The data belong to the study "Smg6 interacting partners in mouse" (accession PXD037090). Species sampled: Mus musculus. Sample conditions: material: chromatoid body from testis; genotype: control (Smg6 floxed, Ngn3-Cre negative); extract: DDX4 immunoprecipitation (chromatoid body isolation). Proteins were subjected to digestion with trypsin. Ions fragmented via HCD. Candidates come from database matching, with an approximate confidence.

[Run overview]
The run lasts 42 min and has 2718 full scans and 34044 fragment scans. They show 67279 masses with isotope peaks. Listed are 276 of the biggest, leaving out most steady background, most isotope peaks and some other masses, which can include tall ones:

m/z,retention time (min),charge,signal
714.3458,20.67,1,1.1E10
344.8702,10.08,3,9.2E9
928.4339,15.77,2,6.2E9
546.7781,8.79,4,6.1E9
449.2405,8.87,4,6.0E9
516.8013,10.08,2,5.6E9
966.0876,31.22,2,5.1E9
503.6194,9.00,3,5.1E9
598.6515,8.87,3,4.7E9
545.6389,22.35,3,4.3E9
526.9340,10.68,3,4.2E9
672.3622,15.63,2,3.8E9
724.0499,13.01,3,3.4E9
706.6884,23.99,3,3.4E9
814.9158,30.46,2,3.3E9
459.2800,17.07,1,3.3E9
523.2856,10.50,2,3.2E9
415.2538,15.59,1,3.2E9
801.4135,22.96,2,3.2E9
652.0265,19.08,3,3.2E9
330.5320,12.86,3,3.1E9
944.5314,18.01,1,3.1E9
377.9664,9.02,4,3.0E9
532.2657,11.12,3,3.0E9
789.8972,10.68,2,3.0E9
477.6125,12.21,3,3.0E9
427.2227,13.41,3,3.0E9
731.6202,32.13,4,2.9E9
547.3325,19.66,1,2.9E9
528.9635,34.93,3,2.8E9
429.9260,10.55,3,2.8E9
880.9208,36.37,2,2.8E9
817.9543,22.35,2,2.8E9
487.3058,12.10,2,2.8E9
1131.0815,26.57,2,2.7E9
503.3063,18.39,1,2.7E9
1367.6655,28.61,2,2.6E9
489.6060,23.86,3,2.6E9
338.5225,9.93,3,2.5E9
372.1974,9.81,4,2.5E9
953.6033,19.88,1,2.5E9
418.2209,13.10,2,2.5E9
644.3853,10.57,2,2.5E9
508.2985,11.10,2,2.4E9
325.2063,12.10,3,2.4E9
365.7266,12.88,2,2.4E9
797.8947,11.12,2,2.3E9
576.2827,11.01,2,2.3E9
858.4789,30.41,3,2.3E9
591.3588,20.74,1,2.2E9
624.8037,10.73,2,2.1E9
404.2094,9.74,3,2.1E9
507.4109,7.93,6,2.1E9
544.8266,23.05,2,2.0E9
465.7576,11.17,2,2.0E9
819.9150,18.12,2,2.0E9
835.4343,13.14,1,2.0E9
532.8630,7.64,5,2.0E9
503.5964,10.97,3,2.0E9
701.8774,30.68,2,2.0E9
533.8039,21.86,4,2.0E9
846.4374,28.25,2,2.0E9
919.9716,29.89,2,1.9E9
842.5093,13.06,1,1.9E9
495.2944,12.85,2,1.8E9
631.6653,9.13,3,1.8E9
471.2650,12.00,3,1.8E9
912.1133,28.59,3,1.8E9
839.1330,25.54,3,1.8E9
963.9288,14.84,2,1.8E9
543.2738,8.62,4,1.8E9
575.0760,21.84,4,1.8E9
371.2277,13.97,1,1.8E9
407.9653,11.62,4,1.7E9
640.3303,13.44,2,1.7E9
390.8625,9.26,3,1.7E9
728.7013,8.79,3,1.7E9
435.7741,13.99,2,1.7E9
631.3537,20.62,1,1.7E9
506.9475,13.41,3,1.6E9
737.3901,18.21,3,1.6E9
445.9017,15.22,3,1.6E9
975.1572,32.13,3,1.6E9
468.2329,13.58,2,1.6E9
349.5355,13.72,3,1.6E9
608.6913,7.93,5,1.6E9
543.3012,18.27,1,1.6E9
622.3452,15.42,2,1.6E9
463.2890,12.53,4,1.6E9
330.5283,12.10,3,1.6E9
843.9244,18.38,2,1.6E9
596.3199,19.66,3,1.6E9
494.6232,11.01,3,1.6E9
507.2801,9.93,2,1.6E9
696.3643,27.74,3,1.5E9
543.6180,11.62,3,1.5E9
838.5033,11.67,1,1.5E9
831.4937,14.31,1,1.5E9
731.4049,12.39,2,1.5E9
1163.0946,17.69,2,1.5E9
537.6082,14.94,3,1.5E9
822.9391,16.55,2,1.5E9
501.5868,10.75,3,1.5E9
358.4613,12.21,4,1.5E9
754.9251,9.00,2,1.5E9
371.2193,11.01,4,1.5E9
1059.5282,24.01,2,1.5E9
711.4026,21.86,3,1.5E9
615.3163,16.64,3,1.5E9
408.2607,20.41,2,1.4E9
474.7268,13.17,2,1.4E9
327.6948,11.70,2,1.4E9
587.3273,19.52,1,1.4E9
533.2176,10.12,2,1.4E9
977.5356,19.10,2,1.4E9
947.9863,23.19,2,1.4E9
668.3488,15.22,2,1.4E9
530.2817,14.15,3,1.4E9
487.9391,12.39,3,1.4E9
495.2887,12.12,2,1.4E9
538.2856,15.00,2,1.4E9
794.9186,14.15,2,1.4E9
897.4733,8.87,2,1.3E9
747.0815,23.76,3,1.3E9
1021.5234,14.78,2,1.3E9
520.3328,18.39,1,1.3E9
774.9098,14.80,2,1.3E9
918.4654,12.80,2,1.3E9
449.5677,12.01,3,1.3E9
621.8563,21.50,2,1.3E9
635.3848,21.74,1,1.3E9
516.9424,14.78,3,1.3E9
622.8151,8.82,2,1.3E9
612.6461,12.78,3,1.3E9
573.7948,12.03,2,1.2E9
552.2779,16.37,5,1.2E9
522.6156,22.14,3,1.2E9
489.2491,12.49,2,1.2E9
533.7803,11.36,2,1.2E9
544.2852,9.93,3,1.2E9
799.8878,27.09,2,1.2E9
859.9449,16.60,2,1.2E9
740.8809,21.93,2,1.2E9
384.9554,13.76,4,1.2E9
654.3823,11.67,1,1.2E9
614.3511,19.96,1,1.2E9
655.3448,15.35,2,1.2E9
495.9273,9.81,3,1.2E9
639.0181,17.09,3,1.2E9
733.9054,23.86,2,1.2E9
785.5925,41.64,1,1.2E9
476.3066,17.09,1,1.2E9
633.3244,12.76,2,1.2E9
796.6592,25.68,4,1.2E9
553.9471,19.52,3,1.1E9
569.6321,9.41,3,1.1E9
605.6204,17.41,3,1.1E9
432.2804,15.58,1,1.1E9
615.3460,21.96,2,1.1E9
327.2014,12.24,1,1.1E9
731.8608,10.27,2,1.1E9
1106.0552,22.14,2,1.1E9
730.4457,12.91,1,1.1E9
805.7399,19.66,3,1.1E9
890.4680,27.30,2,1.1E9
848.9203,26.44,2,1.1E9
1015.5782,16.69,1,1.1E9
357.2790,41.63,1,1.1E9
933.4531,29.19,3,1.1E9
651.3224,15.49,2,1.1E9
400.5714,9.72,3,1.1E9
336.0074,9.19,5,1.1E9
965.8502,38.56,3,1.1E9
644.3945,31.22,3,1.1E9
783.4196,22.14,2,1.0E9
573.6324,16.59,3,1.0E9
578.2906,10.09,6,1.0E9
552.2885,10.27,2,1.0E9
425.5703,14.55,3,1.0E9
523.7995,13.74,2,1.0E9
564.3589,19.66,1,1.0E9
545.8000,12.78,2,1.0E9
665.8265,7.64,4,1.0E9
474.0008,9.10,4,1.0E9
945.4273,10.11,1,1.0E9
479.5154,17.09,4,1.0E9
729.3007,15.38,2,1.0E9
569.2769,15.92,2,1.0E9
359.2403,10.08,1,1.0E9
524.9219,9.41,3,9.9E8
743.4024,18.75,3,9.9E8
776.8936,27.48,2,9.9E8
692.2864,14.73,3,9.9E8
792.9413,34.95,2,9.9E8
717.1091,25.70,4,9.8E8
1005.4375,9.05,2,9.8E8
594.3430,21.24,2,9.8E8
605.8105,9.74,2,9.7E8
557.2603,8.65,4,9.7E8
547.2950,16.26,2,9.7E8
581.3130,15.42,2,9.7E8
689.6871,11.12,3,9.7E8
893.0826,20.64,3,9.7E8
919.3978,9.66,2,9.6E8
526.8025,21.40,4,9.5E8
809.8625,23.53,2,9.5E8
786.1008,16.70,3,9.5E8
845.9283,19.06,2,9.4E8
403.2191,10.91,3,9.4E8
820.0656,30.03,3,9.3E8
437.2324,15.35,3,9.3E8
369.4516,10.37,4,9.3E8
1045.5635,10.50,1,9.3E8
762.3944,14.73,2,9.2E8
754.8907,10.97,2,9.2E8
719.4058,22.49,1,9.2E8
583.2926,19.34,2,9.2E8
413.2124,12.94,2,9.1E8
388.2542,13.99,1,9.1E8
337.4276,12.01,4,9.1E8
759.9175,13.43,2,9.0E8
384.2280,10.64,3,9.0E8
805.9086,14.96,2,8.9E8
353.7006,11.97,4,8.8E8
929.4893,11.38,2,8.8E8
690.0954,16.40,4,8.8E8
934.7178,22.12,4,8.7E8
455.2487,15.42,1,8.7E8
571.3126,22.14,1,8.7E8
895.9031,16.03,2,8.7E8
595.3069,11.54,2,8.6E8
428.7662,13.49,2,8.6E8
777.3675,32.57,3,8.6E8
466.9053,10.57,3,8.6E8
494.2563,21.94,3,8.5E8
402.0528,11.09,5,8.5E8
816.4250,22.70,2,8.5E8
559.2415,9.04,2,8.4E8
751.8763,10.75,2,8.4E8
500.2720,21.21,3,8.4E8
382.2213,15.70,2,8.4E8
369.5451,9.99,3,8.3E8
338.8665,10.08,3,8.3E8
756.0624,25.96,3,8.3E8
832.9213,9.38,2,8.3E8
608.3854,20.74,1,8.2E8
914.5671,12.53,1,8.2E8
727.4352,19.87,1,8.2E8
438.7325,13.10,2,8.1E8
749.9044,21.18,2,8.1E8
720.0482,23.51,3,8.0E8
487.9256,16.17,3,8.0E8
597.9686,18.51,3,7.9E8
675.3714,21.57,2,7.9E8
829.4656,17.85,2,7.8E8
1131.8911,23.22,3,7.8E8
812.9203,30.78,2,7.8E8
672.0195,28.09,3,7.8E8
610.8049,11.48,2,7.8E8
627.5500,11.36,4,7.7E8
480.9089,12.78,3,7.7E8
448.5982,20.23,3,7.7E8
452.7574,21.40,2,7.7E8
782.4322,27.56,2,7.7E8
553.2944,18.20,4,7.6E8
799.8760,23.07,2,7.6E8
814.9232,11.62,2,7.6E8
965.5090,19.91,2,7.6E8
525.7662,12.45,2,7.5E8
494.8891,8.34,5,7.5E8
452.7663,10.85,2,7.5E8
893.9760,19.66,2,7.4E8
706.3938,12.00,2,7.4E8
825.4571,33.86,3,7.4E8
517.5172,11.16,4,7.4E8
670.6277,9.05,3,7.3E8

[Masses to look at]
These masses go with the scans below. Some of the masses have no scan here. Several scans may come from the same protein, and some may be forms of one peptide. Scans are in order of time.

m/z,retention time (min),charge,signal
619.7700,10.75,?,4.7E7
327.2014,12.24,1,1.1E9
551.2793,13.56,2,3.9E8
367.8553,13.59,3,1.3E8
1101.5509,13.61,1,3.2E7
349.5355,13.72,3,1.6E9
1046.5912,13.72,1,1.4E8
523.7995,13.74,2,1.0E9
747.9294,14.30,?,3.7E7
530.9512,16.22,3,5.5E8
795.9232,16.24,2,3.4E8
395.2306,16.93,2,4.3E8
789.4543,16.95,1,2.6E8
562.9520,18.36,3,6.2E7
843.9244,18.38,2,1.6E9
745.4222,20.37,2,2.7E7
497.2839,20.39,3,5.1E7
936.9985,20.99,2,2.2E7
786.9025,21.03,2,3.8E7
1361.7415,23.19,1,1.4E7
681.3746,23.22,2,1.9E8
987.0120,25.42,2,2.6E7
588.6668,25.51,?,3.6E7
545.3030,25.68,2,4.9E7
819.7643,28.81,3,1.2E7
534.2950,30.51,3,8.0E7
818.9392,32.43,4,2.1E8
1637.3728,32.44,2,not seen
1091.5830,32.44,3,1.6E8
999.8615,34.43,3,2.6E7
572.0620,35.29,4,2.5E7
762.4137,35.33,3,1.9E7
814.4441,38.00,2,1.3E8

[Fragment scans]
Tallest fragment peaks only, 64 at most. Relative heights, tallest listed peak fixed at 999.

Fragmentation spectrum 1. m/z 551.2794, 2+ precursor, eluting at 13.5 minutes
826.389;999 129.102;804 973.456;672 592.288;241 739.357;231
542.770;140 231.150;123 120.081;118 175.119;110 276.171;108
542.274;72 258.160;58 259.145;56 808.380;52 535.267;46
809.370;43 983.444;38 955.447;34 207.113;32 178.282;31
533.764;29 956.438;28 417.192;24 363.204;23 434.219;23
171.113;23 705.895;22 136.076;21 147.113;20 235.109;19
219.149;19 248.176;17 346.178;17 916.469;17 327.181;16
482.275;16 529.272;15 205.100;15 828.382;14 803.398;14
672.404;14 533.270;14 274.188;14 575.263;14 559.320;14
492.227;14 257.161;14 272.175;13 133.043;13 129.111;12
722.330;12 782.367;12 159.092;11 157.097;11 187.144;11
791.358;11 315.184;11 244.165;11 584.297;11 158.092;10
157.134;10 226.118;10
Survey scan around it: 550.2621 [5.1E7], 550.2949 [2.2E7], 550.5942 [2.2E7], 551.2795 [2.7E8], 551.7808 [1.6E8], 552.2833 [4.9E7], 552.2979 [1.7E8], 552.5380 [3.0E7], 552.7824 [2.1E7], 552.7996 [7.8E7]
Peak assignments: 175.12: y1, 274.19: y2, 434.22: y3, 535.27: y4, 592.29: y5, 739.36: y6, 826.39: y7, 973.46: y8, 276.17: b2, 363.20: b3, 158.09: y1-NH3, 257.16: y2-NH3, 417.19: y3-NH3, 575.26: y5-NH3, 722.33: y6-NH3, 808.38: y7-H2O, 809.37: y7-NH3, 955.45: y8-H2O, 956.44: y8-NH3, 258.16: b2-H2O, 259.15: b2-NH3, 346.18: b3-NH3, 248.18: a2, 542.27: precursor-H2O^2, 542.77: precursor-NH3^2, 207.11: internal-FS-CO, 235.11: internal-FS, 120.08: Imm-F, 133.04: Imm-C(cam)
Peptide call: KFSFGTC[Carbamidomethyl]VR, secure

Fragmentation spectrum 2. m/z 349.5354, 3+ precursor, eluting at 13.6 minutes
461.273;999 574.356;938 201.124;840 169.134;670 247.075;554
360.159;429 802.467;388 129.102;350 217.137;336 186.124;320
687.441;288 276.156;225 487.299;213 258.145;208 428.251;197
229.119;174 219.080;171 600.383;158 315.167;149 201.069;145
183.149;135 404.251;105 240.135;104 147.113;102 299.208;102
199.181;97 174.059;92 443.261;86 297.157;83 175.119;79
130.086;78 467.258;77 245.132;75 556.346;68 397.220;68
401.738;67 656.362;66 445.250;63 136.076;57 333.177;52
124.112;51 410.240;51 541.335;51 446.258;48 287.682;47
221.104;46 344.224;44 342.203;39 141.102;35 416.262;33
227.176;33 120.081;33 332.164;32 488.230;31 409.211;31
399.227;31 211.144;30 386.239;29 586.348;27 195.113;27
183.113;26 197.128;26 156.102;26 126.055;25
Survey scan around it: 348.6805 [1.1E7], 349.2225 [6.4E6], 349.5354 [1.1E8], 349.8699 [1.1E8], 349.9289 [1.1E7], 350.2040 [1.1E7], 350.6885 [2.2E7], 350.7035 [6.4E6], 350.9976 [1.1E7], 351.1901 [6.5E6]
Peak assignments: 147.11: y1, 276.16: y2, 404.25: y3, 461.27: y4, 574.36: y5, 287.68: y5^2, 687.44: y6, 344.22: y6^2, 802.47: y7, 401.74: y7^2, 467.26: y8^2, 245.13: b2, 360.16: b3, 129.10: y1-H2O, 130.09: y1-NH3, 258.15: y2-H2O, 386.24: y3-H2O, 443.26: y4-H2O, 556.35: y5-H2O, 217.14: a2, 332.16: a3, 186.12: internal-GK, 199.18: internal-II-CO, 201.12: internal-DI-CO, 219.08: internal-MD-CO, 227.18: internal-II, 229.12: internal-DI, 247.08: internal-MD, 297.16: internal-GKE-H2O, 299.21: internal-IGK, 315.17: internal-GKE, 342.20: internal-DII, 399.23: internal-DIIG, 428.25: internal-IGKE
Peptide call: LMDIIGKEK, secure

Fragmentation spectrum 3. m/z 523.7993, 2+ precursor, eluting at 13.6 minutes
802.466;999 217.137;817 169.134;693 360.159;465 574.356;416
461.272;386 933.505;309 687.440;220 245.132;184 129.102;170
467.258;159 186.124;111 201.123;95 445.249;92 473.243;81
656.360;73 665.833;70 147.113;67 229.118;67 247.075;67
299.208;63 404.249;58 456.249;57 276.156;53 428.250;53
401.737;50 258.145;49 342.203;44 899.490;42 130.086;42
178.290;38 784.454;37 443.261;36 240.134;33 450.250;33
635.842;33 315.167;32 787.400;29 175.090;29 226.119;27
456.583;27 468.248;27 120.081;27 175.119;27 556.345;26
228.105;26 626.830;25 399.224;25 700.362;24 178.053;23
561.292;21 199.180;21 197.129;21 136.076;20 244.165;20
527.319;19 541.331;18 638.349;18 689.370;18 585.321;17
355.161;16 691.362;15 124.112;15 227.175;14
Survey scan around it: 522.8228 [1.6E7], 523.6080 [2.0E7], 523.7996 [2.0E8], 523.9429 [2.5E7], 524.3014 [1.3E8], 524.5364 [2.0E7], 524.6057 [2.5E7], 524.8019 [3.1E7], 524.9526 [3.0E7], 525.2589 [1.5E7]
Same neutral mass as scan 2, in a different charge state and at about the same time. Recurring here: that scan's y2, y3, y4, y5, y6, y7, y7^2 and y8^2.
Peak assignments: 147.11: y1, 276.16: y2, 404.25: y3, 461.27: y4, 574.36: y5, 687.44: y6, 802.47: y7, 401.74: y7^2, 933.51: y8, 467.26: y8^2, 245.13: b2, 360.16: b3, 473.24: b4, 129.10: y1-H2O, 130.09: y1-NH3, 258.15: y2-H2O, 443.26: y4-H2O, 556.35: y5-H2O, 784.45: y7-H2O, 217.14: a2, 445.25: a4, 186.12: internal-GK, 199.18: internal-II-CO, 201.12: internal-DI-CO, 227.18: internal-II, 229.12: internal-DI, 247.08: internal-MD, 299.21: internal-IGK, 315.17: internal-GKE, 342.20: internal-DII, 399.22: internal-DIIG, 428.25: internal-IGKE
Peptide call: LMDIIGKEK, secure

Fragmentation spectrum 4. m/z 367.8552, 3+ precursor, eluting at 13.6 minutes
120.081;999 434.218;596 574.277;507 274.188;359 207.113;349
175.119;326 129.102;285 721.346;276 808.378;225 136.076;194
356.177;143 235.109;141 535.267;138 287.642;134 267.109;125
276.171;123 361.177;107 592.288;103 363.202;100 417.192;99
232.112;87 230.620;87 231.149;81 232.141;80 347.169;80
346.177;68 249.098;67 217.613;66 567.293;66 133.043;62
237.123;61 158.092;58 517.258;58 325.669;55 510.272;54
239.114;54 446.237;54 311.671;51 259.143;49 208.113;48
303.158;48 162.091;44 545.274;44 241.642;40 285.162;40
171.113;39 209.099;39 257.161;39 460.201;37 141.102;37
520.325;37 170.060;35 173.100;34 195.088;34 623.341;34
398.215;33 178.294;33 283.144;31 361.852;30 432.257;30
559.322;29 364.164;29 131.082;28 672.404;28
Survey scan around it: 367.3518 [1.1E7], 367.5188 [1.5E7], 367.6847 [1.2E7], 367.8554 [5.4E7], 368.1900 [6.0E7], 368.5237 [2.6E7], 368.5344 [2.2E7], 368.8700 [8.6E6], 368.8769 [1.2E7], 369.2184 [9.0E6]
The same neutral mass as scan 1, in a different charge state and at about the same time. Recurring here: that scan's b2, b3, y1, y2, y3, y4 and y5.
Peak assignments: 175.12: y1, 274.19: y2, 434.22: y3, 217.61: y3^2, 535.27: y4, 592.29: y5, 276.17: b2, 363.20: b3, 510.27: b4, 567.29: b5, 158.09: y1-NH3, 257.16: y2-NH3, 417.19: y3-NH3, 209.10: y3-NH3^2, 517.26: y4-H2O, 574.28: y5-H2O, 287.64: y5-H2O^2, 721.35: y6-H2O, 361.18: y6-H2O^2, 808.38: y7-H2O, 259.14: b2-NH3, 346.18: b3-NH3, 173.10: b3-H2O^2, 325.67: b6-H2O^2, 361.85: precursor-H2O^3, 207.11: internal-FS-CO, 235.11: internal-FS, 120.08: Imm-F, 133.04: Imm-C(cam)
Peptide call: KFSFGTC[Carbamidomethyl]VR, secure
Another precursor seems to contribute: GMDKLIVDGR, charge 3, m/z 368.53; its peaks: 232.14: y2, 347.17: y3, 446.24: y4, 545.27: b5, 559.32: y5, 672.40: y6

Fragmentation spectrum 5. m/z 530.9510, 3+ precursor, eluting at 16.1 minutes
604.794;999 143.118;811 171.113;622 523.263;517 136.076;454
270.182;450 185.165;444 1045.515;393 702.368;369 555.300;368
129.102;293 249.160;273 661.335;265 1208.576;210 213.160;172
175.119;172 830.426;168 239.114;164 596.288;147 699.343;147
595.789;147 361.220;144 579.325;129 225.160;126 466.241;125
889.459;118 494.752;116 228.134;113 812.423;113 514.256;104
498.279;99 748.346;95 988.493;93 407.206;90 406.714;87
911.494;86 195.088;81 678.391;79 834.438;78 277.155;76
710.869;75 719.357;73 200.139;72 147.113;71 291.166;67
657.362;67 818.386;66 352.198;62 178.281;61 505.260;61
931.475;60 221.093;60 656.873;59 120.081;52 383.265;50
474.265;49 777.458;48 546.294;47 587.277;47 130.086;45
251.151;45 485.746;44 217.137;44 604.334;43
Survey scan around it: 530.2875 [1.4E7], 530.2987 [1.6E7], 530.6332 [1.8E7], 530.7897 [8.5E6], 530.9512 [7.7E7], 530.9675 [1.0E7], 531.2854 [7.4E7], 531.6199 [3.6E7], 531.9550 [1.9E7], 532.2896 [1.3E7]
Peak assignments: 175.12: y1, 361.22: y3, 498.28: y4, 555.30: y5, 702.37: y6, 830.43: y7, 931.48: y8, 466.24: y8^2, 988.49: y9, 494.75: y9^2, 1045.52: y10, 523.26: y10^2, 1208.58: y11, 604.79: y11^2, 661.34: y12^2, 710.87: y13^2, 171.11: b2, 270.18: b3, 383.27: b4, 812.42: y7-H2O, 406.71: y7-H2O^2, 407.21: y7-NH3^2, 485.75: y9-H2O^2, 514.26: y10-H2O^2, 595.79: y11-H2O^2, 143.12: a2, 185.17: internal-VI-CO, 195.09: internal-GH, 213.16: internal-VI, 221.09: internal-YG, 249.16: internal-IY-CO, 277.16: internal-IY, 120.08: Imm-F, 136.08: Imm-Y, 596.29: y11-H2O^2 isotope
Peptide call: AVVIYGGTQFGHSVR, secure

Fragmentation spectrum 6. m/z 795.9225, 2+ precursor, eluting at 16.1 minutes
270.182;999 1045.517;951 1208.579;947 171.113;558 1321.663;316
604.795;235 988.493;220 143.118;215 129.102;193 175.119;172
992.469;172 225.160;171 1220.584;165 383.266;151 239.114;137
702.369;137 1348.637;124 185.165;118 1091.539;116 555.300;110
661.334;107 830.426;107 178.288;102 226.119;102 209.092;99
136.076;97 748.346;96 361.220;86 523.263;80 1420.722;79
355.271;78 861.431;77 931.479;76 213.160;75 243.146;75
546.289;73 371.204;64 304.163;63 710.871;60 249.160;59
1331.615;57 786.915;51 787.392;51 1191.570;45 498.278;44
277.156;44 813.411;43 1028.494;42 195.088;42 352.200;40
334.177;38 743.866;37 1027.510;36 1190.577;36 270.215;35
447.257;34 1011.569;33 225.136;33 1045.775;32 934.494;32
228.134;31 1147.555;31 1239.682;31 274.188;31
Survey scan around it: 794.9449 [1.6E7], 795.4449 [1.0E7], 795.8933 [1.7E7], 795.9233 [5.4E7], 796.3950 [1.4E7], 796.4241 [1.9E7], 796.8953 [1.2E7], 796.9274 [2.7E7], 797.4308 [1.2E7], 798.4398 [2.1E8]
Same neutral mass as scan 5, in a different charge state and at about the same time. Recurring here: scan 5's y8, y9, y10, y10^2, y11, y11^2, y12^2 and y13^2.
Peak assignments: 175.12: y1, 274.19: y2, 361.22: y3, 498.28: y4, 555.30: y5, 702.37: y6, 830.43: y7, 931.48: y8, 988.49: y9, 1045.52: y10, 523.26: y10^2, 1208.58: y11, 604.80: y11^2, 1321.66: y12, 661.33: y12^2, 1420.72: y13, 710.87: y13^2, 171.11: b2, 270.18: b3, 383.27: b4, 1027.51: y10-H2O, 1028.49: y10-NH3, 1190.58: y11-H2O, 143.12: a2, 355.27: a4, 786.92: precursor-H2O^2, 185.17: internal-VI-CO, 195.09: internal-GH, 213.16: internal-VI, 249.16: internal-IY-CO, 277.16: internal-IY, 334.18: internal-IYG, 136.08: Imm-Y, 1191.57: y11-H2O isotope
Peptide call: AVVIYGGTQFGHSVR, secure

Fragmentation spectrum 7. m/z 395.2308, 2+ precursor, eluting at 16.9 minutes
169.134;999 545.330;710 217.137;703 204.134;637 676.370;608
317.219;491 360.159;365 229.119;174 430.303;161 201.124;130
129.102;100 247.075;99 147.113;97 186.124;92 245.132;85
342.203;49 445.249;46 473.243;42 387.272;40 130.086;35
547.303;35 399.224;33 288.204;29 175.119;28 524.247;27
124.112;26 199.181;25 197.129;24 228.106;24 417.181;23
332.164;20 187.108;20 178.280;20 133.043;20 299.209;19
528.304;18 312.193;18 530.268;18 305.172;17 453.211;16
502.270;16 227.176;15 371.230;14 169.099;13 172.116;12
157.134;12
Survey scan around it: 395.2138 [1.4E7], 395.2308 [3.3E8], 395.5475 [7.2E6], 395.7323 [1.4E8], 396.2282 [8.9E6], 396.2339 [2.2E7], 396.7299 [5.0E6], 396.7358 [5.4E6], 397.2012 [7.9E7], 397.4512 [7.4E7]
Compared with scan 3, the neutral mass is about 257.14 Da lighter. The peaks in common include scan 3's b2, b3, b4 and y1. Moved by the same mass: scan 3's y4 to 204.13 (y2 here), y5 to 317.22 (y3 here), y6 to 430.30 (y4 here), y7 to 545.33 (y5 here), y8 to 676.37 (y6 here).
Peak assignments: 147.11: y1, 204.13: y2, 317.22: y3, 430.30: y4, 545.33: y5, 676.37: y6, 245.13: b2, 360.16: b3, 473.24: b4, 129.10: y1-H2O, 130.09: y1-NH3, 186.12: y2-H2O, 187.11: y2-NH3, 299.21: y3-H2O, 528.30: y5-NH3, 217.14: a2, 332.16: a3, 445.25: a4, 199.18: internal-II-CO, 201.12: internal-DI-CO, 227.18: internal-II, 229.12: internal-DI, 247.08: internal-MD, 342.20: internal-DII, 399.22: internal-DIIG
Peptide call: LMDIIGK, secure

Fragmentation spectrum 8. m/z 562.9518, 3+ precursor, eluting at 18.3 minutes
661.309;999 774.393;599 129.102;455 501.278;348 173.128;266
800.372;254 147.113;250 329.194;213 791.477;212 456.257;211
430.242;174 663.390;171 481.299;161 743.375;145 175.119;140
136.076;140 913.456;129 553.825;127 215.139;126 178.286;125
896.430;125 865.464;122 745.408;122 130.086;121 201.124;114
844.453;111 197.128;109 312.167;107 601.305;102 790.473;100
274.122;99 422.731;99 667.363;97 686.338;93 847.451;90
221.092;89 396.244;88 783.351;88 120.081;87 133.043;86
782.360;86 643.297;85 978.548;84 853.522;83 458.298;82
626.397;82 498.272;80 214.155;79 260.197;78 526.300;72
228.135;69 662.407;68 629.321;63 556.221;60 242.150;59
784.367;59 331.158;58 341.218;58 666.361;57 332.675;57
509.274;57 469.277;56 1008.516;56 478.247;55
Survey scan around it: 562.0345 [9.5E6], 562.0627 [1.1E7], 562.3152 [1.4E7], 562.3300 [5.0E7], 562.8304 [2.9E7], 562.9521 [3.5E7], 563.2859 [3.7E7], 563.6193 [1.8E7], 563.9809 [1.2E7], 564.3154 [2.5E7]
Peak assignments: 175.12: y1, 329.19: y3, 430.24: y4, 501.28: y5, 661.31: y6, 331.16: y6^2, 774.39: y7, 242.15: b2, 341.22: b3, 469.28: b4, 526.30: b5, 800.37: b7, 913.46: b8, 312.17: y3-NH3, 643.30: y6-H2O, 509.27: b5-NH3, 782.36: b7-H2O, 783.35: b7-NH3, 896.43: b8-NH3, 214.16: a2, 228.14: internal-VQ, 274.12: internal-LC[Carbamidomethyl], 133.04: Imm-C(cam)
Peptide call: QIVQGC[Carbamidomethyl]NILC[Carbamidomethyl]ATPGR, secure

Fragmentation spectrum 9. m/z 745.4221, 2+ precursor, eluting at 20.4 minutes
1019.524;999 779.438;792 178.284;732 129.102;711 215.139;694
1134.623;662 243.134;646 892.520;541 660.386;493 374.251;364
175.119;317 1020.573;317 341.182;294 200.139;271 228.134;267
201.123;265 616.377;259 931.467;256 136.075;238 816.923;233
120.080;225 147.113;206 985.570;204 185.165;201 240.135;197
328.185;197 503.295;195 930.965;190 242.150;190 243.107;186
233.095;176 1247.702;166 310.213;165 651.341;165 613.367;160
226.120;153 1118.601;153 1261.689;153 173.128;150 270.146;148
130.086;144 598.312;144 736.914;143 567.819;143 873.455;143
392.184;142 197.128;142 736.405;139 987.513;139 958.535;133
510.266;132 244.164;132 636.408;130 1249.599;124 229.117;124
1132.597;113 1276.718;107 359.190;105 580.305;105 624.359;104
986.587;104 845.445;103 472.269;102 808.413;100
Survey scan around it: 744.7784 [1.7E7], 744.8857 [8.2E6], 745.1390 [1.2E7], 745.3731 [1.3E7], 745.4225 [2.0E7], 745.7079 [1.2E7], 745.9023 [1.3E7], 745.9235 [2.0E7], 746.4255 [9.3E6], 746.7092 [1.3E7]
Peak assignments: 147.11: y1, 374.25: y3, 503.30: y4, 616.38: y5, 779.44: y6, 892.52: y7, 1020.57: y8, 1134.62: y9, 567.82: y9^2, 1247.70: y10, 624.36: y10^2, 243.13: b2, 598.31: b5, 129.10: y1-H2O, 130.09: y1-NH3, 580.31: b5-H2O, 215.14: a2, 736.41: precursor-H2O^2, 736.91: precursor-NH3^2, 136.08: Imm-Y
Peptide call: ELINQIYLEARK, secure

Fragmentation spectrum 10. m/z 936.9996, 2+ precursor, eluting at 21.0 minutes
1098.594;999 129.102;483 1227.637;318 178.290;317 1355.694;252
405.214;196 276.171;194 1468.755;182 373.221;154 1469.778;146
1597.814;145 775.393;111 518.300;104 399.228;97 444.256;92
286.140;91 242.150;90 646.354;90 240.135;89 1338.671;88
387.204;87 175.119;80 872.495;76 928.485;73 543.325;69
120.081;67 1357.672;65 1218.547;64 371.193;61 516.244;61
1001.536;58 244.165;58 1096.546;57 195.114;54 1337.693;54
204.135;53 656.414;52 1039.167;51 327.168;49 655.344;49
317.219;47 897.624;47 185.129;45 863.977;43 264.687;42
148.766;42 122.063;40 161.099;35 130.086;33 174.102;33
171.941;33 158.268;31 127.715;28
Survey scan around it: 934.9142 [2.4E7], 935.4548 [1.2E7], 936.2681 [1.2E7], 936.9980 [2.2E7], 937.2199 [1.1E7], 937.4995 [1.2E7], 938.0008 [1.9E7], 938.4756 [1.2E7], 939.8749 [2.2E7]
Peak assignments: 175.12: y1, 373.22: y3, 444.26: y4, 543.33: y5, 656.41: y6, 872.50: y8, 1001.54: y9, 1098.59: y10, 1227.64: y11, 1355.69: y12, 1468.76: y13, 276.17: b2, 405.21: b3, 518.30: b4, 646.35: b5, 775.39: b6, 1597.81: b14, 1337.69: y12-H2O, 1338.67: y12-NH3, 387.20: b3-H2O, 928.49: precursor-NH3^2, 242.15: internal-LQ, 371.19: internal-ELQ, 655.34: internal-PECIIV, 120.08: Imm-F
Peptide call: FKELQEPECIIVAPTR, secure

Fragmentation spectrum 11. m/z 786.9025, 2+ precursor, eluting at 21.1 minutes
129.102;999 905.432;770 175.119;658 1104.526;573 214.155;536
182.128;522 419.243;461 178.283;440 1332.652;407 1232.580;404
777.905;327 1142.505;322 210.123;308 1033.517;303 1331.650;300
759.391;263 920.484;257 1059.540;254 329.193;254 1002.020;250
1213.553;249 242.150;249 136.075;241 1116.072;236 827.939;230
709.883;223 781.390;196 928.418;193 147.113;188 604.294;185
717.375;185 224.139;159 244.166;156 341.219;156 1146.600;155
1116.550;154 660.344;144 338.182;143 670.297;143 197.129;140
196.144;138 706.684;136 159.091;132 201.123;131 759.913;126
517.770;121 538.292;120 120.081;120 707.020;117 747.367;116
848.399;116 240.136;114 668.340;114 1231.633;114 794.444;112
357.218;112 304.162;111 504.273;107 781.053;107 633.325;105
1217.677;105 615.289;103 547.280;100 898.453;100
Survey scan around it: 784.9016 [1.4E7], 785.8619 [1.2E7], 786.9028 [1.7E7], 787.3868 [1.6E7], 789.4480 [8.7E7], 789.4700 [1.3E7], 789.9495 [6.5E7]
Against scan 8, this peptide measures about 114.04 Da lighter. Shared peaks include that scan's b2, b3, y1 and y3.
Peak assignments: 175.12: y1, 329.19: y3, 604.29: y6, 717.38: y7, 1104.53: y11, 1232.58: y12, 1331.65: y13, 242.15: b2, 341.22: b3, 224.14: b2-H2O, 214.16: a2, 777.91: precursor-H2O^2, 1332.65: y13 isotope
Peptide call: QIVQGCNILCATPGR, secure

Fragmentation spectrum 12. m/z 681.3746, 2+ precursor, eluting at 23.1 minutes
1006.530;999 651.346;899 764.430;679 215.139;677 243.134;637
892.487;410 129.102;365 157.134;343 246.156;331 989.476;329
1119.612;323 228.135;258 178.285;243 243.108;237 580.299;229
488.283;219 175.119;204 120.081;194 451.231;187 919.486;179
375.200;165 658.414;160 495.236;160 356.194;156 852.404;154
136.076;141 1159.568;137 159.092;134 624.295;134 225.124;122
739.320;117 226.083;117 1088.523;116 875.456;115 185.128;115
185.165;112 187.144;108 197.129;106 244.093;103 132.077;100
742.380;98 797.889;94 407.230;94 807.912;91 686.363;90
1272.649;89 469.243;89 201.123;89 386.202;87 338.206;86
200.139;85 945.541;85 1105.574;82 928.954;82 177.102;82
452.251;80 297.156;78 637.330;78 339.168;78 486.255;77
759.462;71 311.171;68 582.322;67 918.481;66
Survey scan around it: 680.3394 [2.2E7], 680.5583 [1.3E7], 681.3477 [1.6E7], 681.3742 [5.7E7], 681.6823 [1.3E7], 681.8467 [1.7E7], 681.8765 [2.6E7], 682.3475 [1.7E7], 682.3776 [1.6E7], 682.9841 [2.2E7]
Against scan 9, this peptide measures about 128.10 Da lighter. Shared peaks include that scan's b2. Moved by the same mass: that scan's y3 to 246.16 (y2 here), y4 to 375.20 (y3 here), y5 to 488.28 (y4 here), y6 to 651.35 (y5 here), y7 to 764.43 (y6 here).
Peak assignments: 175.12: y1, 246.16: y2, 375.20: y3, 488.28: y4, 651.35: y5, 764.43: y6, 892.49: y7, 1006.53: y8, 1119.61: y9, 243.13: b2, 875.46: y7-NH3, 225.12: b2-H2O, 338.21: b3-H2O, 452.25: b4-H2O, 215.14: a2, 200.14: internal-IN-CO, 228.14: internal-IN, 243.11: internal-NQ, 356.19: internal-INQ, 136.08: Imm-Y
Peptide call: ELINQIYLEAR, secure

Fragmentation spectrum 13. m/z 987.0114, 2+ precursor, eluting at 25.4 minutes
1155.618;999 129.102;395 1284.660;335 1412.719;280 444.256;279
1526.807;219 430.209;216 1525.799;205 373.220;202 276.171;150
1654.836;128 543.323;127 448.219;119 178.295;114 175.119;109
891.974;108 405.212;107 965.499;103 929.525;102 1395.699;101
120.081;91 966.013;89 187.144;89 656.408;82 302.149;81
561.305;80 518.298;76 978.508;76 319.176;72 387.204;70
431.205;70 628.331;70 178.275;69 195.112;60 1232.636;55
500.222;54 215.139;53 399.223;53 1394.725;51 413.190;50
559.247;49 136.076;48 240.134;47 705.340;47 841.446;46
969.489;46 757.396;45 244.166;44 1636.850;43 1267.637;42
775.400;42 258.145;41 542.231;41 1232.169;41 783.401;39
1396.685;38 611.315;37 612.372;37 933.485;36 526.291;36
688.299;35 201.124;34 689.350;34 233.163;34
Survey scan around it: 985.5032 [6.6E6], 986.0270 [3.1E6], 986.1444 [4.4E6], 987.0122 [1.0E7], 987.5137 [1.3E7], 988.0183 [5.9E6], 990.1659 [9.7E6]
Against scan 10, the neutral mass is about 100.02 Da heavier. Shared peaks include scan 10's y1, y3, y4, y5 and y6.
Peak assignments: 175.12: y1, 373.22: y3, 444.26: y4, 543.32: y5, 656.41: y6, 929.53: y8, 1155.62: y10, 1284.66: y11, 1412.72: y12, 1525.80: y13, 1654.84: y14, 891.97: y15^2, 319.18: b2, 448.22: b3, 561.31: b4, 1267.64: y11-NH3, 1395.70: y12-NH3, 1636.85: y14-H2O, 302.15: b2-NH3, 430.21: b3-H2O, 240.13: internal-KE-H2O, 258.15: internal-KE, 387.20: internal-C[Carbamidomethyl]II, 120.08: Imm-F, 1526.81: y13 isotope
Peptide call: [Carbamyl]-FKELQEPEC[Carbamidomethyl]IIVAPTR, favoured

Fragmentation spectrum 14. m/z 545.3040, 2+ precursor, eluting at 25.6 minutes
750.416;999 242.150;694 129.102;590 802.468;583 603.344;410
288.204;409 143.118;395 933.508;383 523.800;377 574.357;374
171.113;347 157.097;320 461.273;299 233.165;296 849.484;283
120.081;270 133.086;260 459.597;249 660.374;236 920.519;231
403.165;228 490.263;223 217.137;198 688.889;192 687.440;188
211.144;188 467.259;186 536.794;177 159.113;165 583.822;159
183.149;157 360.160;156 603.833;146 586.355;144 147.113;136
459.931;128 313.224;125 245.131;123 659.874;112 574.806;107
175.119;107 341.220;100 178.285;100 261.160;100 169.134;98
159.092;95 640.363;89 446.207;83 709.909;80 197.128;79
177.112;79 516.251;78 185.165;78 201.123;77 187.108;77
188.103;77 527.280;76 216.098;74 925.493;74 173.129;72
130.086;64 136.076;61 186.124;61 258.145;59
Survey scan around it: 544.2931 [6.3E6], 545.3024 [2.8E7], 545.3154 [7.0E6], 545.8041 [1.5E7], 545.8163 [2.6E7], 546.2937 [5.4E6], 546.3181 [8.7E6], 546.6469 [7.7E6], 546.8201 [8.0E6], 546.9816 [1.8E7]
Compared with scan 2, the neutral mass is about 43.01 Da heavier. Recurring here: that scan's y1, y4, y5, y6, y7 and y8^2. Moved by the same mass: that scan's b3 to 403.17.
Peak assignments: 147.11: y1, 461.27: y4, 574.36: y5, 687.44: y6, 802.47: y7, 933.51: y8, 467.26: y8^2, 157.10: b1, 403.17: b3, 516.25: b4, 130.09: y1-NH3, 258.15: y2-H2O, 129.10: a1, 536.79: precursor-NH3^2, 360.16: internal-MDI
Peptide call: [Carbamyl]-LMDIIGKEK, probable

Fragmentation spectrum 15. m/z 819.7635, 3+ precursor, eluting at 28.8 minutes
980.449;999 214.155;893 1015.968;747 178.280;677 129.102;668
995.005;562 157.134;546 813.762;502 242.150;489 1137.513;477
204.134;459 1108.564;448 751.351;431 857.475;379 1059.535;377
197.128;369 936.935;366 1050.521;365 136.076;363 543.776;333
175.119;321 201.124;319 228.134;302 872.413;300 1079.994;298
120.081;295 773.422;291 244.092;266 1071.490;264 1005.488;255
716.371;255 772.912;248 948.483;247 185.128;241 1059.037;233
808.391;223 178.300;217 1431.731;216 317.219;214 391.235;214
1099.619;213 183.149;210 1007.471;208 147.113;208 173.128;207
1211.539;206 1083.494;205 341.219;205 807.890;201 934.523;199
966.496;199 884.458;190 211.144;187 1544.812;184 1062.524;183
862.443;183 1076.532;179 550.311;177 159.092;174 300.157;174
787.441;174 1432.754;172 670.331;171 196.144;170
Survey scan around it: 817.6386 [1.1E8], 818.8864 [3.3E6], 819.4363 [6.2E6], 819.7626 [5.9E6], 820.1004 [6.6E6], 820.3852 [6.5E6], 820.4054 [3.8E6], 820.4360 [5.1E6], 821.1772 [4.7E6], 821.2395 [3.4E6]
Compared with scan 8, the neutral mass is about 770.44 Da heavier. The peaks in common include scan 8's b2 and b3. Moved by the same mass, divided by the ion's charge: scan 8's y3 to 1099.62 (y10 here), y6 to 1431.73 (y13 here), y6^2 to 716.37 (y13^2 here), y7 to 1544.81 (y14 here).
Peak assignments: 147.11: y1, 204.13: y2, 317.22: y3, 1099.62: y10, 550.31: y10^2, 1431.73: y13, 716.37: y13^2, 1544.81: y14, 772.91: y14^2, 966.50: y17^2, 995.01: y18^2, 1059.04: y19^2, 1108.56: y20^2, 242.15: b2, 341.22: b3, 129.10: y1-H2O, 1050.52: y19-NH3^2, 948.48: b17-NH3^2, 1005.49: b18-H2O^2, 1062.52: b19-NH3^2, 214.16: a2, 813.76: precursor-H2O^3, 670.33: internal-PGRLMD, 1059.54: y19^2 isotope
Peptide call: QIVQGC[Carbamidomethyl]NILC[Carbamidomethyl]ATPGRLMDIIGK, probable

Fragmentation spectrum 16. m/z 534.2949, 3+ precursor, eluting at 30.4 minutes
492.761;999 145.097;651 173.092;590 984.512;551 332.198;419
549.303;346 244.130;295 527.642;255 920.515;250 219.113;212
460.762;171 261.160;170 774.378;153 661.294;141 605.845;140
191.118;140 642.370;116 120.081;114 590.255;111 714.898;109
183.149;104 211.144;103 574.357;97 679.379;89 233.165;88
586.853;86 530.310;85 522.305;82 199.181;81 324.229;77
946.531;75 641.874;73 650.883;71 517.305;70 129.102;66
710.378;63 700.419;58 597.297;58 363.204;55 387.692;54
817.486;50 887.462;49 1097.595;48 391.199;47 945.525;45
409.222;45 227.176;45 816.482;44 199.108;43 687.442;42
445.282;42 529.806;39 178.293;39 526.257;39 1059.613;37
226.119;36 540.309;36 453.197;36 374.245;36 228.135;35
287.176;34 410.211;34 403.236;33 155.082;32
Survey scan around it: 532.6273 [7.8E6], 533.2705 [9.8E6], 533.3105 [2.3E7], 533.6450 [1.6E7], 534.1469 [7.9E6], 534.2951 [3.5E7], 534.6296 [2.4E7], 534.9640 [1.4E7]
Peak assignments: 453.20: y3, 590.26: y4, 661.29: y5, 774.38: y6, 387.69: y6^2, 887.46: y7, 984.51: y8, 492.76: y8^2, 1097.60: y9, 549.30: y9^2, 605.85: y10^2, 679.38: y11^2, 714.90: y12^2, 173.09: b2, 244.13: b3, 391.20: b4, 526.26: y4-CH4SO, 597.30: y5-CH4SO, 710.38: y6-CH4SO, 920.52: y8-CH4SO, 460.76: y8-CH4SO^2, 517.31: y9-CH4SO^2, 155.08: b2-H2O, 226.12: b3-H2O, 145.10: a2, 363.20: a4, 183.15: internal-LP-CO, 191.12: internal-AF-CO, 199.18: internal-LL-CO, 211.14: internal-LP, 219.11: internal-AF, 227.18: internal-LL, 233.17: internal-FL-CO, 261.16: internal-FL, 324.23: internal-LLP, 332.20: internal-AFL, 374.25: internal-FLL, 403.24: internal-AAFL, 445.28: internal-AFLL, 120.08: Imm-F
Peptide call: TAAFLLPILAHM[Oxidation]MR, uncertain; alternatively TAAFLLPILAHMM[Oxidation]R, uncertain
Another precursor seems to contribute: QAVQILEELADKLK, charge 3, m/z 533.31; its peaks: 574.36: y5, 687.44: y6, 816.48: y7, 945.53: y8

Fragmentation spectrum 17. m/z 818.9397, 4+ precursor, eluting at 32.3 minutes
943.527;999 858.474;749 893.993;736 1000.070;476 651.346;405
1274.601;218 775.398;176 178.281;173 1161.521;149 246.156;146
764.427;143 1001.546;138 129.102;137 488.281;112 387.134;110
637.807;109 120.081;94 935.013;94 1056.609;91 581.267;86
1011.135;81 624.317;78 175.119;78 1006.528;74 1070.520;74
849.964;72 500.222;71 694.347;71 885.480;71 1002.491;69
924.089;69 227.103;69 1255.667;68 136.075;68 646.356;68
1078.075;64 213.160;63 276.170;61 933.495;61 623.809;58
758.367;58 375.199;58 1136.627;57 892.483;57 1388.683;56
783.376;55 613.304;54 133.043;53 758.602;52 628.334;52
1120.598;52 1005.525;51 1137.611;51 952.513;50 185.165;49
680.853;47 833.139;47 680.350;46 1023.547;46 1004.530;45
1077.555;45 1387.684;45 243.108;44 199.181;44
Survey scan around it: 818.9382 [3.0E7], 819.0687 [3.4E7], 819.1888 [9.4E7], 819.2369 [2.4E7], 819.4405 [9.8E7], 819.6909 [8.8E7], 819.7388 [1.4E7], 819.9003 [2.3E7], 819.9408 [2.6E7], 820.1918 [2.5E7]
Compared with scan 10, this peptide measures about 1399.75 Da heavier. Shared peaks include that scan's b2, b5, b6 and y1.
Peak assignments: 175.12: y1, 246.16: y2, 375.20: y3, 488.28: y4, 651.35: y5, 764.43: y6, 892.48: y7, 1006.53: y8, 858.47: y14^2, 893.99: y15^2, 943.53: y16^2, 1000.07: y17^2, 1056.61: y18^2, 1136.63: y19^2, 276.17: b2, 646.36: b5, 775.40: b6, 1161.52: b9, 581.27: b9^2, 1274.60: b10, 637.81: b10^2, 1387.68: b11, 694.35: b11^2, 1077.56: b18^2, 849.96: y14-NH3^2, 885.48: y15-NH3^2, 935.01: y16-NH3^2, 758.37: b6-NH3, 185.17: internal-IV-CO, 213.16: internal-IV, 227.10: internal-EP, 243.11: internal-NQ, 387.13: internal-PEC[Carbamidomethyl], 613.30: internal-PEC[Carbamidomethyl]II, 120.08: Imm-F, 133.04: Imm-C(cam), 136.08: Imm-Y, 1388.68: b11 isotope
Peptide call: FKELQEPEC[Carbamidomethyl]IIVAPTRELINQIYLEAR, secure

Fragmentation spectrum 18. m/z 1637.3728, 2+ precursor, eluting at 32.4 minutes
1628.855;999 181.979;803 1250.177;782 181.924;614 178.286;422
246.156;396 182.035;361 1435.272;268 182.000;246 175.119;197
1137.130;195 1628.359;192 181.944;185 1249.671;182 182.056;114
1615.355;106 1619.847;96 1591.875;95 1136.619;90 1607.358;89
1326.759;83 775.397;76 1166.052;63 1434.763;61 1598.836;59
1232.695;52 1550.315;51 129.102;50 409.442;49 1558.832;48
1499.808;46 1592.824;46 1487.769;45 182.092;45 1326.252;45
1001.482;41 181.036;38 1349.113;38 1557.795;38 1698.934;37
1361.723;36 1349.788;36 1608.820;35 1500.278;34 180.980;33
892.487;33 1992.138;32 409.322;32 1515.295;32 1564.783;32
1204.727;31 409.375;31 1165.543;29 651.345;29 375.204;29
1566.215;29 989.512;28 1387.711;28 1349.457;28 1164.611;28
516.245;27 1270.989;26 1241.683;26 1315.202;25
Peak assignments: 175.12: y1, 246.16: y2, 651.35: y5, 892.49: y7, 1232.70: y10, 1136.62: y19^2, 1249.67: y21^2, 1434.76: y24^2, 775.40: b6, 1001.48: b8, 1557.80: b13, 989.51: y8-NH3, 1628.36: precursor-NH3^2, 1137.13: y19^2 isotope, 1250.18: y21^2 isotope, 1435.27: y24^2 isotope, 1628.86: precursor-NH3^2 isotope
Peptide call: FKELQEPEC[Carbamidomethyl]IIVAPTRELINQIYLEAR selected as M+1, probable

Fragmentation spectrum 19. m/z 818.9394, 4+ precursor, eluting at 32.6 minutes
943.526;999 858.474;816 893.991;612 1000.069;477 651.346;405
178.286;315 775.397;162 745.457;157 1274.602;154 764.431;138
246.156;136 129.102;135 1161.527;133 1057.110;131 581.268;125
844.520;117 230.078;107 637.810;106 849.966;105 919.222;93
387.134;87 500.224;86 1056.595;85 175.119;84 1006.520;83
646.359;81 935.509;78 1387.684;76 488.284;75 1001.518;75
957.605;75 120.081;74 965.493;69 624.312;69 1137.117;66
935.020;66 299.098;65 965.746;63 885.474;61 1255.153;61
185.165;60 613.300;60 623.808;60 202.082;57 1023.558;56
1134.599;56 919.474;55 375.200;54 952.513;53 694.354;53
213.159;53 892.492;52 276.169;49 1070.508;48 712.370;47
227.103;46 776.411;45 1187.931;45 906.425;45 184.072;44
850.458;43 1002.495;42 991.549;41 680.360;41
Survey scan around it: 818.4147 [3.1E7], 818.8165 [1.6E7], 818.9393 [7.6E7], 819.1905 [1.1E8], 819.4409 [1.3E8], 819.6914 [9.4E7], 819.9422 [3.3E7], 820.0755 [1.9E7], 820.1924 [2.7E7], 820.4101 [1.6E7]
Same precursor as scan 17 and at about the same time. The peaks in common include that scan's y6, y7, y8, y14^2, y15^2, y16^2, y17^2 and y18^2.
Peak assignments: 175.12: y1, 246.16: y2, 375.20: y3, 488.28: y4, 651.35: y5, 764.43: y6, 892.49: y7, 1006.52: y8, 858.47: y14^2, 893.99: y15^2, 943.53: y16^2, 1000.07: y17^2, 1056.60: y18^2, 276.17: b2, 646.36: b5, 775.40: b6, 1161.53: b9, 581.27: b9^2, 1274.60: b10, 637.81: b10^2, 1387.68: b11, 694.35: b11^2, 1255.15: b21^2, 849.97: y14-NH3^2, 885.47: y15-NH3^2, 935.02: y16-NH3^2, 991.55: y17-NH3^2, 185.17: internal-IV-CO, 213.16: internal-IV, 227.10: internal-EP, 387.13: internal-PEC[Carbamidomethyl], 613.30: internal-PEC[Carbamidomethyl]II, 712.37: internal-PEC[Carbamidomethyl]IIV, 120.08: Imm-F
Peptide call: FKELQEPEC[Carbamidomethyl]IIVAPTRELINQIYLEAR, secure

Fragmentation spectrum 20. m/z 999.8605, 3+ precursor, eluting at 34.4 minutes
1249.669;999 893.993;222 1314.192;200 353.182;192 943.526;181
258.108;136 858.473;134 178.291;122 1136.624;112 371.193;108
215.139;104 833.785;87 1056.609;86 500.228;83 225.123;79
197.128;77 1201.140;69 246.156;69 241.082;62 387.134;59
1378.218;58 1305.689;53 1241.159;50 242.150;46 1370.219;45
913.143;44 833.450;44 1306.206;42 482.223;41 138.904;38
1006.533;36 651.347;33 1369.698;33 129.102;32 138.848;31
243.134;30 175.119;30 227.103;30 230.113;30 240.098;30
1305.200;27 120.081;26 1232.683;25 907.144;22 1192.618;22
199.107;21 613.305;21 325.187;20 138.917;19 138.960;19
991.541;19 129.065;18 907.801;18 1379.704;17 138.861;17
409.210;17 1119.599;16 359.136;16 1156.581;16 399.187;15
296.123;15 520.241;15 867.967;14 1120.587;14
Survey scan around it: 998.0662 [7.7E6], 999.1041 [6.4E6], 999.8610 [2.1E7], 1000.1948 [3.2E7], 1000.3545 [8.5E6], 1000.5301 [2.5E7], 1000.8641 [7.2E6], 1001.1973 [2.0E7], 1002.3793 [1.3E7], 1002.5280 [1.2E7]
Against scan 19, the neutral mass is about 275.17 Da lighter. The peaks in common include scan 19's y1, y2, y5, y8, y14^2, y15^2, y16^2 and y18^2. Moved by the same mass: scan 19's b5 to 371.19 (b3 here), b6 to 500.23 (b4 here).
Peak assignments: 175.12: y1, 246.16: y2, 651.35: y5, 1006.53: y8, 1119.60: y9, 1232.68: y10, 858.47: y14^2, 893.99: y15^2, 943.53: y16^2, 1056.61: y18^2, 1136.62: y19^2, 1201.14: y20^2, 1249.67: y21^2, 1314.19: y22^2, 1378.22: y23^2, 243.13: b2, 371.19: b3, 500.23: b4, 1379.70: b12, 991.54: y17-NH3^2, 1192.62: y20-NH3^2, 1241.16: y21-NH3^2, 1305.20: y22-H2O^2, 1305.69: y22-NH3^2, 1369.70: y23-NH3^2, 225.12: b2-H2O, 353.18: b3-H2O, 482.22: b4-H2O, 215.14: a2, 199.11: internal-PT, 227.10: internal-EP, 230.11: internal-QE-CO, 240.10: internal-QE-H2O, 242.15: internal-LQ, 258.11: internal-QE, 387.13: internal-PEC[Carbamidomethyl]
Peptide call: ELQEPEC[Carbamidomethyl]IIVAPTRELINQIYLEAR, secure

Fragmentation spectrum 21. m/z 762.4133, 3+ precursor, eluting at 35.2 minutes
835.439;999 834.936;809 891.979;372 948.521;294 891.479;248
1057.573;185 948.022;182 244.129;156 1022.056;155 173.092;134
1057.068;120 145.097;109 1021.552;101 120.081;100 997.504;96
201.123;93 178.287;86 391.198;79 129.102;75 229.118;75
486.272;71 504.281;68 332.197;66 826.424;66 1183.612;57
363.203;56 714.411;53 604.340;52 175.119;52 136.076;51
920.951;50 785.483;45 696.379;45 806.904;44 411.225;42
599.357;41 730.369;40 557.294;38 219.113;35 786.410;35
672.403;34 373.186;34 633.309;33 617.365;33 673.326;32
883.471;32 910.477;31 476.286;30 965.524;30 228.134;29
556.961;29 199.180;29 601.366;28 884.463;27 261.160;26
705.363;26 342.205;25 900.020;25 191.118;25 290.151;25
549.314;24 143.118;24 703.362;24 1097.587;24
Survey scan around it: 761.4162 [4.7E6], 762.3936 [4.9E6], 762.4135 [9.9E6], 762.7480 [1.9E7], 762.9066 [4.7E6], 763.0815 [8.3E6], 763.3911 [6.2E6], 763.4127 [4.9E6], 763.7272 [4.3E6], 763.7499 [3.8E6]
Peak assignments: 175.12: y1, 604.34: y6, 673.33: y12^2, 786.41: y14^2, 834.94: y15^2, 891.48: y16^2, 948.02: y17^2, 1021.55: y18^2, 1057.07: y19^2, 173.09: b2, 244.13: b3, 391.20: b4, 504.28: b5, 617.37: b6, 714.41: b7, 826.42: y15-NH3^2, 373.19: b4-H2O, 486.27: b5-H2O, 599.36: b6-H2O, 145.10: a2, 363.20: a4, 476.29: a5, 191.12: internal-AF-CO, 219.11: internal-AF, 261.16: internal-FL, 290.15: internal-AAF, 332.20: internal-AFL, 120.08: Imm-F, 835.44: y15^2 isotope, 891.98: y16^2 isotope, 948.52: y17^2 isotope, 1022.06: y18^2 isotope, 1057.57: y19^2 isotope
Peptide call: TAAFLLPILAHMMRDGITASR, probable

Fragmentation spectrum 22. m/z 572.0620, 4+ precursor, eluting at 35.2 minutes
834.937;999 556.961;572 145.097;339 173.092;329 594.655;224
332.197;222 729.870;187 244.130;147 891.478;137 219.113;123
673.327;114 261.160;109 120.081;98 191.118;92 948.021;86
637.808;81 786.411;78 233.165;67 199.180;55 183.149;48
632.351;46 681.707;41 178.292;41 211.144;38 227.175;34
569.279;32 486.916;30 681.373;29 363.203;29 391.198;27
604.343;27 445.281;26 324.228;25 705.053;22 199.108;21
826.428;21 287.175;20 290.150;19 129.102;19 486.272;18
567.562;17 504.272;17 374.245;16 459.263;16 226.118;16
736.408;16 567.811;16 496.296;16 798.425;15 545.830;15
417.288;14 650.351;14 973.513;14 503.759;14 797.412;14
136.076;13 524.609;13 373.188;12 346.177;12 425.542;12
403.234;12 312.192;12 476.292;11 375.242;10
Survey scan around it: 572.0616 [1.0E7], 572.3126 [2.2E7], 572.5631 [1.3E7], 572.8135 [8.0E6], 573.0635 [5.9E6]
The same neutral mass as scan 21, in a different charge state and at about the same time. Recurring here: scan 21's b3, b4, y6, y12^2, y14^2, y15^2, y16^2 and y17^2.
Peak assignments: 604.34: y6, 503.76: y9^2, 569.28: y10^2, 637.81: y11^2, 425.54: y11^3, 673.33: y12^2, 729.87: y13^2, 486.92: y13^3, 786.41: y14^2, 524.61: y14^3, 834.94: y15^2, 556.96: y15^3, 891.48: y16^2, 594.66: y16^3, 948.02: y17^2, 632.35: y17^3, 681.37: y18^3, 705.05: y19^3, 173.09: b2, 244.13: b3, 391.20: b4, 826.43: y15-NH3^2, 226.12: b3-H2O, 373.19: b4-H2O, 486.27: b5-H2O, 145.10: a2, 363.20: a4, 567.56: precursor-H2O^4, 567.81: precursor-NH3^4, 183.15: internal-LP-CO, 191.12: internal-AF-CO, 199.18: internal-LL-CO, 211.14: internal-LP, 219.11: internal-AF, 227.18: internal-LL, 233.17: internal-FL-CO, 261.16: internal-FL, 290.15: internal-AAF, 324.23: internal-LLP, 332.20: internal-AFL, 374.25: internal-FLL, 403.23: internal-AAFL, 445.28: internal-AFLL, 120.08: Imm-F, 681.71: y18^3 isotope
Peptide call: TAAFLLPILAHMMRDGITASR, secure

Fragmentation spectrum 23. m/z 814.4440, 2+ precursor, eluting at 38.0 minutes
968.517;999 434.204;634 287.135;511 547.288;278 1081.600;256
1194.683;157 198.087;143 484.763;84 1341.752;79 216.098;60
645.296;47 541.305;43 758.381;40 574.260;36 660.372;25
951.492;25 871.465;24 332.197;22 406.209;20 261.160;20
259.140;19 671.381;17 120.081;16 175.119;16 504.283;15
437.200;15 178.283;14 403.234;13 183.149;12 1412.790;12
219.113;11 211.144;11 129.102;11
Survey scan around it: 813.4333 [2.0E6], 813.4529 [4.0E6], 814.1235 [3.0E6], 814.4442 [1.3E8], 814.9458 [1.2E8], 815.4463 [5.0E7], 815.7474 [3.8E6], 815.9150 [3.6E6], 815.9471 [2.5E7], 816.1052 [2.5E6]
Peak assignments: 175.12: y1, 437.20: y3, 574.26: y4, 645.30: y5, 758.38: y6, 871.47: y7, 968.52: y8, 484.76: y8^2, 1081.60: y9, 541.31: y9^2, 1194.68: y10, 1341.75: y11, 671.38: y11^2, 1412.79: y12, 216.10: b2, 287.14: b3, 434.20: b4, 547.29: b5, 660.37: b6, 951.49: y8-NH3, 198.09: b2-H2O, 259.14: a3, 406.21: a4, 183.15: internal-LP-CO, 211.14: internal-LP, 219.11: internal-AF, 261.16: internal-FL, 332.20: internal-AFL, 403.23: internal-AAFL, 120.08: Imm-F
Peptide call: [Carbamyl]-TAAFLLPILAHMMR, probable

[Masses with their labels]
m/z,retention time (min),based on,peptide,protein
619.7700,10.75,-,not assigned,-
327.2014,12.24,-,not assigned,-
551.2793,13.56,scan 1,KFSFGTC[Carbamidomethyl]VR,Ddx4
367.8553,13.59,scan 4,KFSFGTC[Carbamidomethyl]VR,Ddx4
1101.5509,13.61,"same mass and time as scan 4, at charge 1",KFSFGTC[Carbamidomethyl]VR,Ddx4
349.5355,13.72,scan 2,LMDIIGKEK,Ddx4
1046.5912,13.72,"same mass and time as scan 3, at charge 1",LMDIIGKEK,Ddx4
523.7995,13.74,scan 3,LMDIIGKEK,Ddx4
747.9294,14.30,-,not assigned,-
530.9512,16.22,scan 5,AVVIYGGTQFGHSVR,Ddx4
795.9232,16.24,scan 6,AVVIYGGTQFGHSVR,Ddx4
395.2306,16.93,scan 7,LMDIIGK,Ddx4
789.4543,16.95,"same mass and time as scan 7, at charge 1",LMDIIGK,Ddx4
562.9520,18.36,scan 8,QIVQGC[Carbamidomethyl]NILC[Carbamidomethyl]ATPGR,Ddx4
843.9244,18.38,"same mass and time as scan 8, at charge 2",QIVQGC[Carbamidomethyl]NILC[Carbamidomethyl]ATPGR,Ddx4
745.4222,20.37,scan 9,ELINQIYLEARK,Ddx4
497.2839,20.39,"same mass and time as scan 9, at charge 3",ELINQIYLEARK,Ddx4
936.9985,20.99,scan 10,FKELQEPECIIVAPTR,Ddx4
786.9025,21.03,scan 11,QIVQGCNILCATPGR,Ddx4
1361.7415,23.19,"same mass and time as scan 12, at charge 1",ELINQIYLEAR,Ddx4
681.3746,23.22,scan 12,ELINQIYLEAR,Ddx4
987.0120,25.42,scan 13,[Carbamyl]-FKELQEPEC[Carbamidomethyl]IIVAPTR (uncertain),"Ddx4, if the peptide is right"
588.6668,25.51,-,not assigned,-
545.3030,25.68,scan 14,[Carbamyl]-LMDIIGKEK,Ddx4
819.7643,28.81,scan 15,QIVQGC[Carbamidomethyl]NILC[Carbamidomethyl]ATPGRLMDIIGK,Ddx4
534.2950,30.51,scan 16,TAAFLLPILAHM[Oxidation]MR (site uncertain),Ddx4
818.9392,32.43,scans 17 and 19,FKELQEPEC[Carbamidomethyl]IIVAPTRELINQIYLEAR,Ddx4
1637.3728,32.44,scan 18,FKELQEPEC[Carbamidomethyl]IIVAPTRELINQIYLEAR selected as M+1,Ddx4
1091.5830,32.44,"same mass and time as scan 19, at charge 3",FKELQEPEC[Carbamidomethyl]IIVAPTRELINQIYLEAR,Ddx4
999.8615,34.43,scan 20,ELQEPEC[Carbamidomethyl]IIVAPTRELINQIYLEAR,Ddx4
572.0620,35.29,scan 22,TAAFLLPILAHMMRDGITASR,Ddx4
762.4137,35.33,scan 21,TAAFLLPILAHMMRDGITASR,Ddx4
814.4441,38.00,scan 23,[Carbamyl]-TAAFLLPILAHMMR,Ddx4

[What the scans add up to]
- Scans 1, 2, 3, 4, 5, 6, 7, 8, 9, 10, 11, 12, 14, 15, 16, 17, 18, 19, 20, 21, 22 and 23: 13 peptides of ATP-dependent RNA helicase DDX4 (Ddx4, Q61496). These scans cover residues 312-407 of its 702 residues. Scan 13 may belong here too.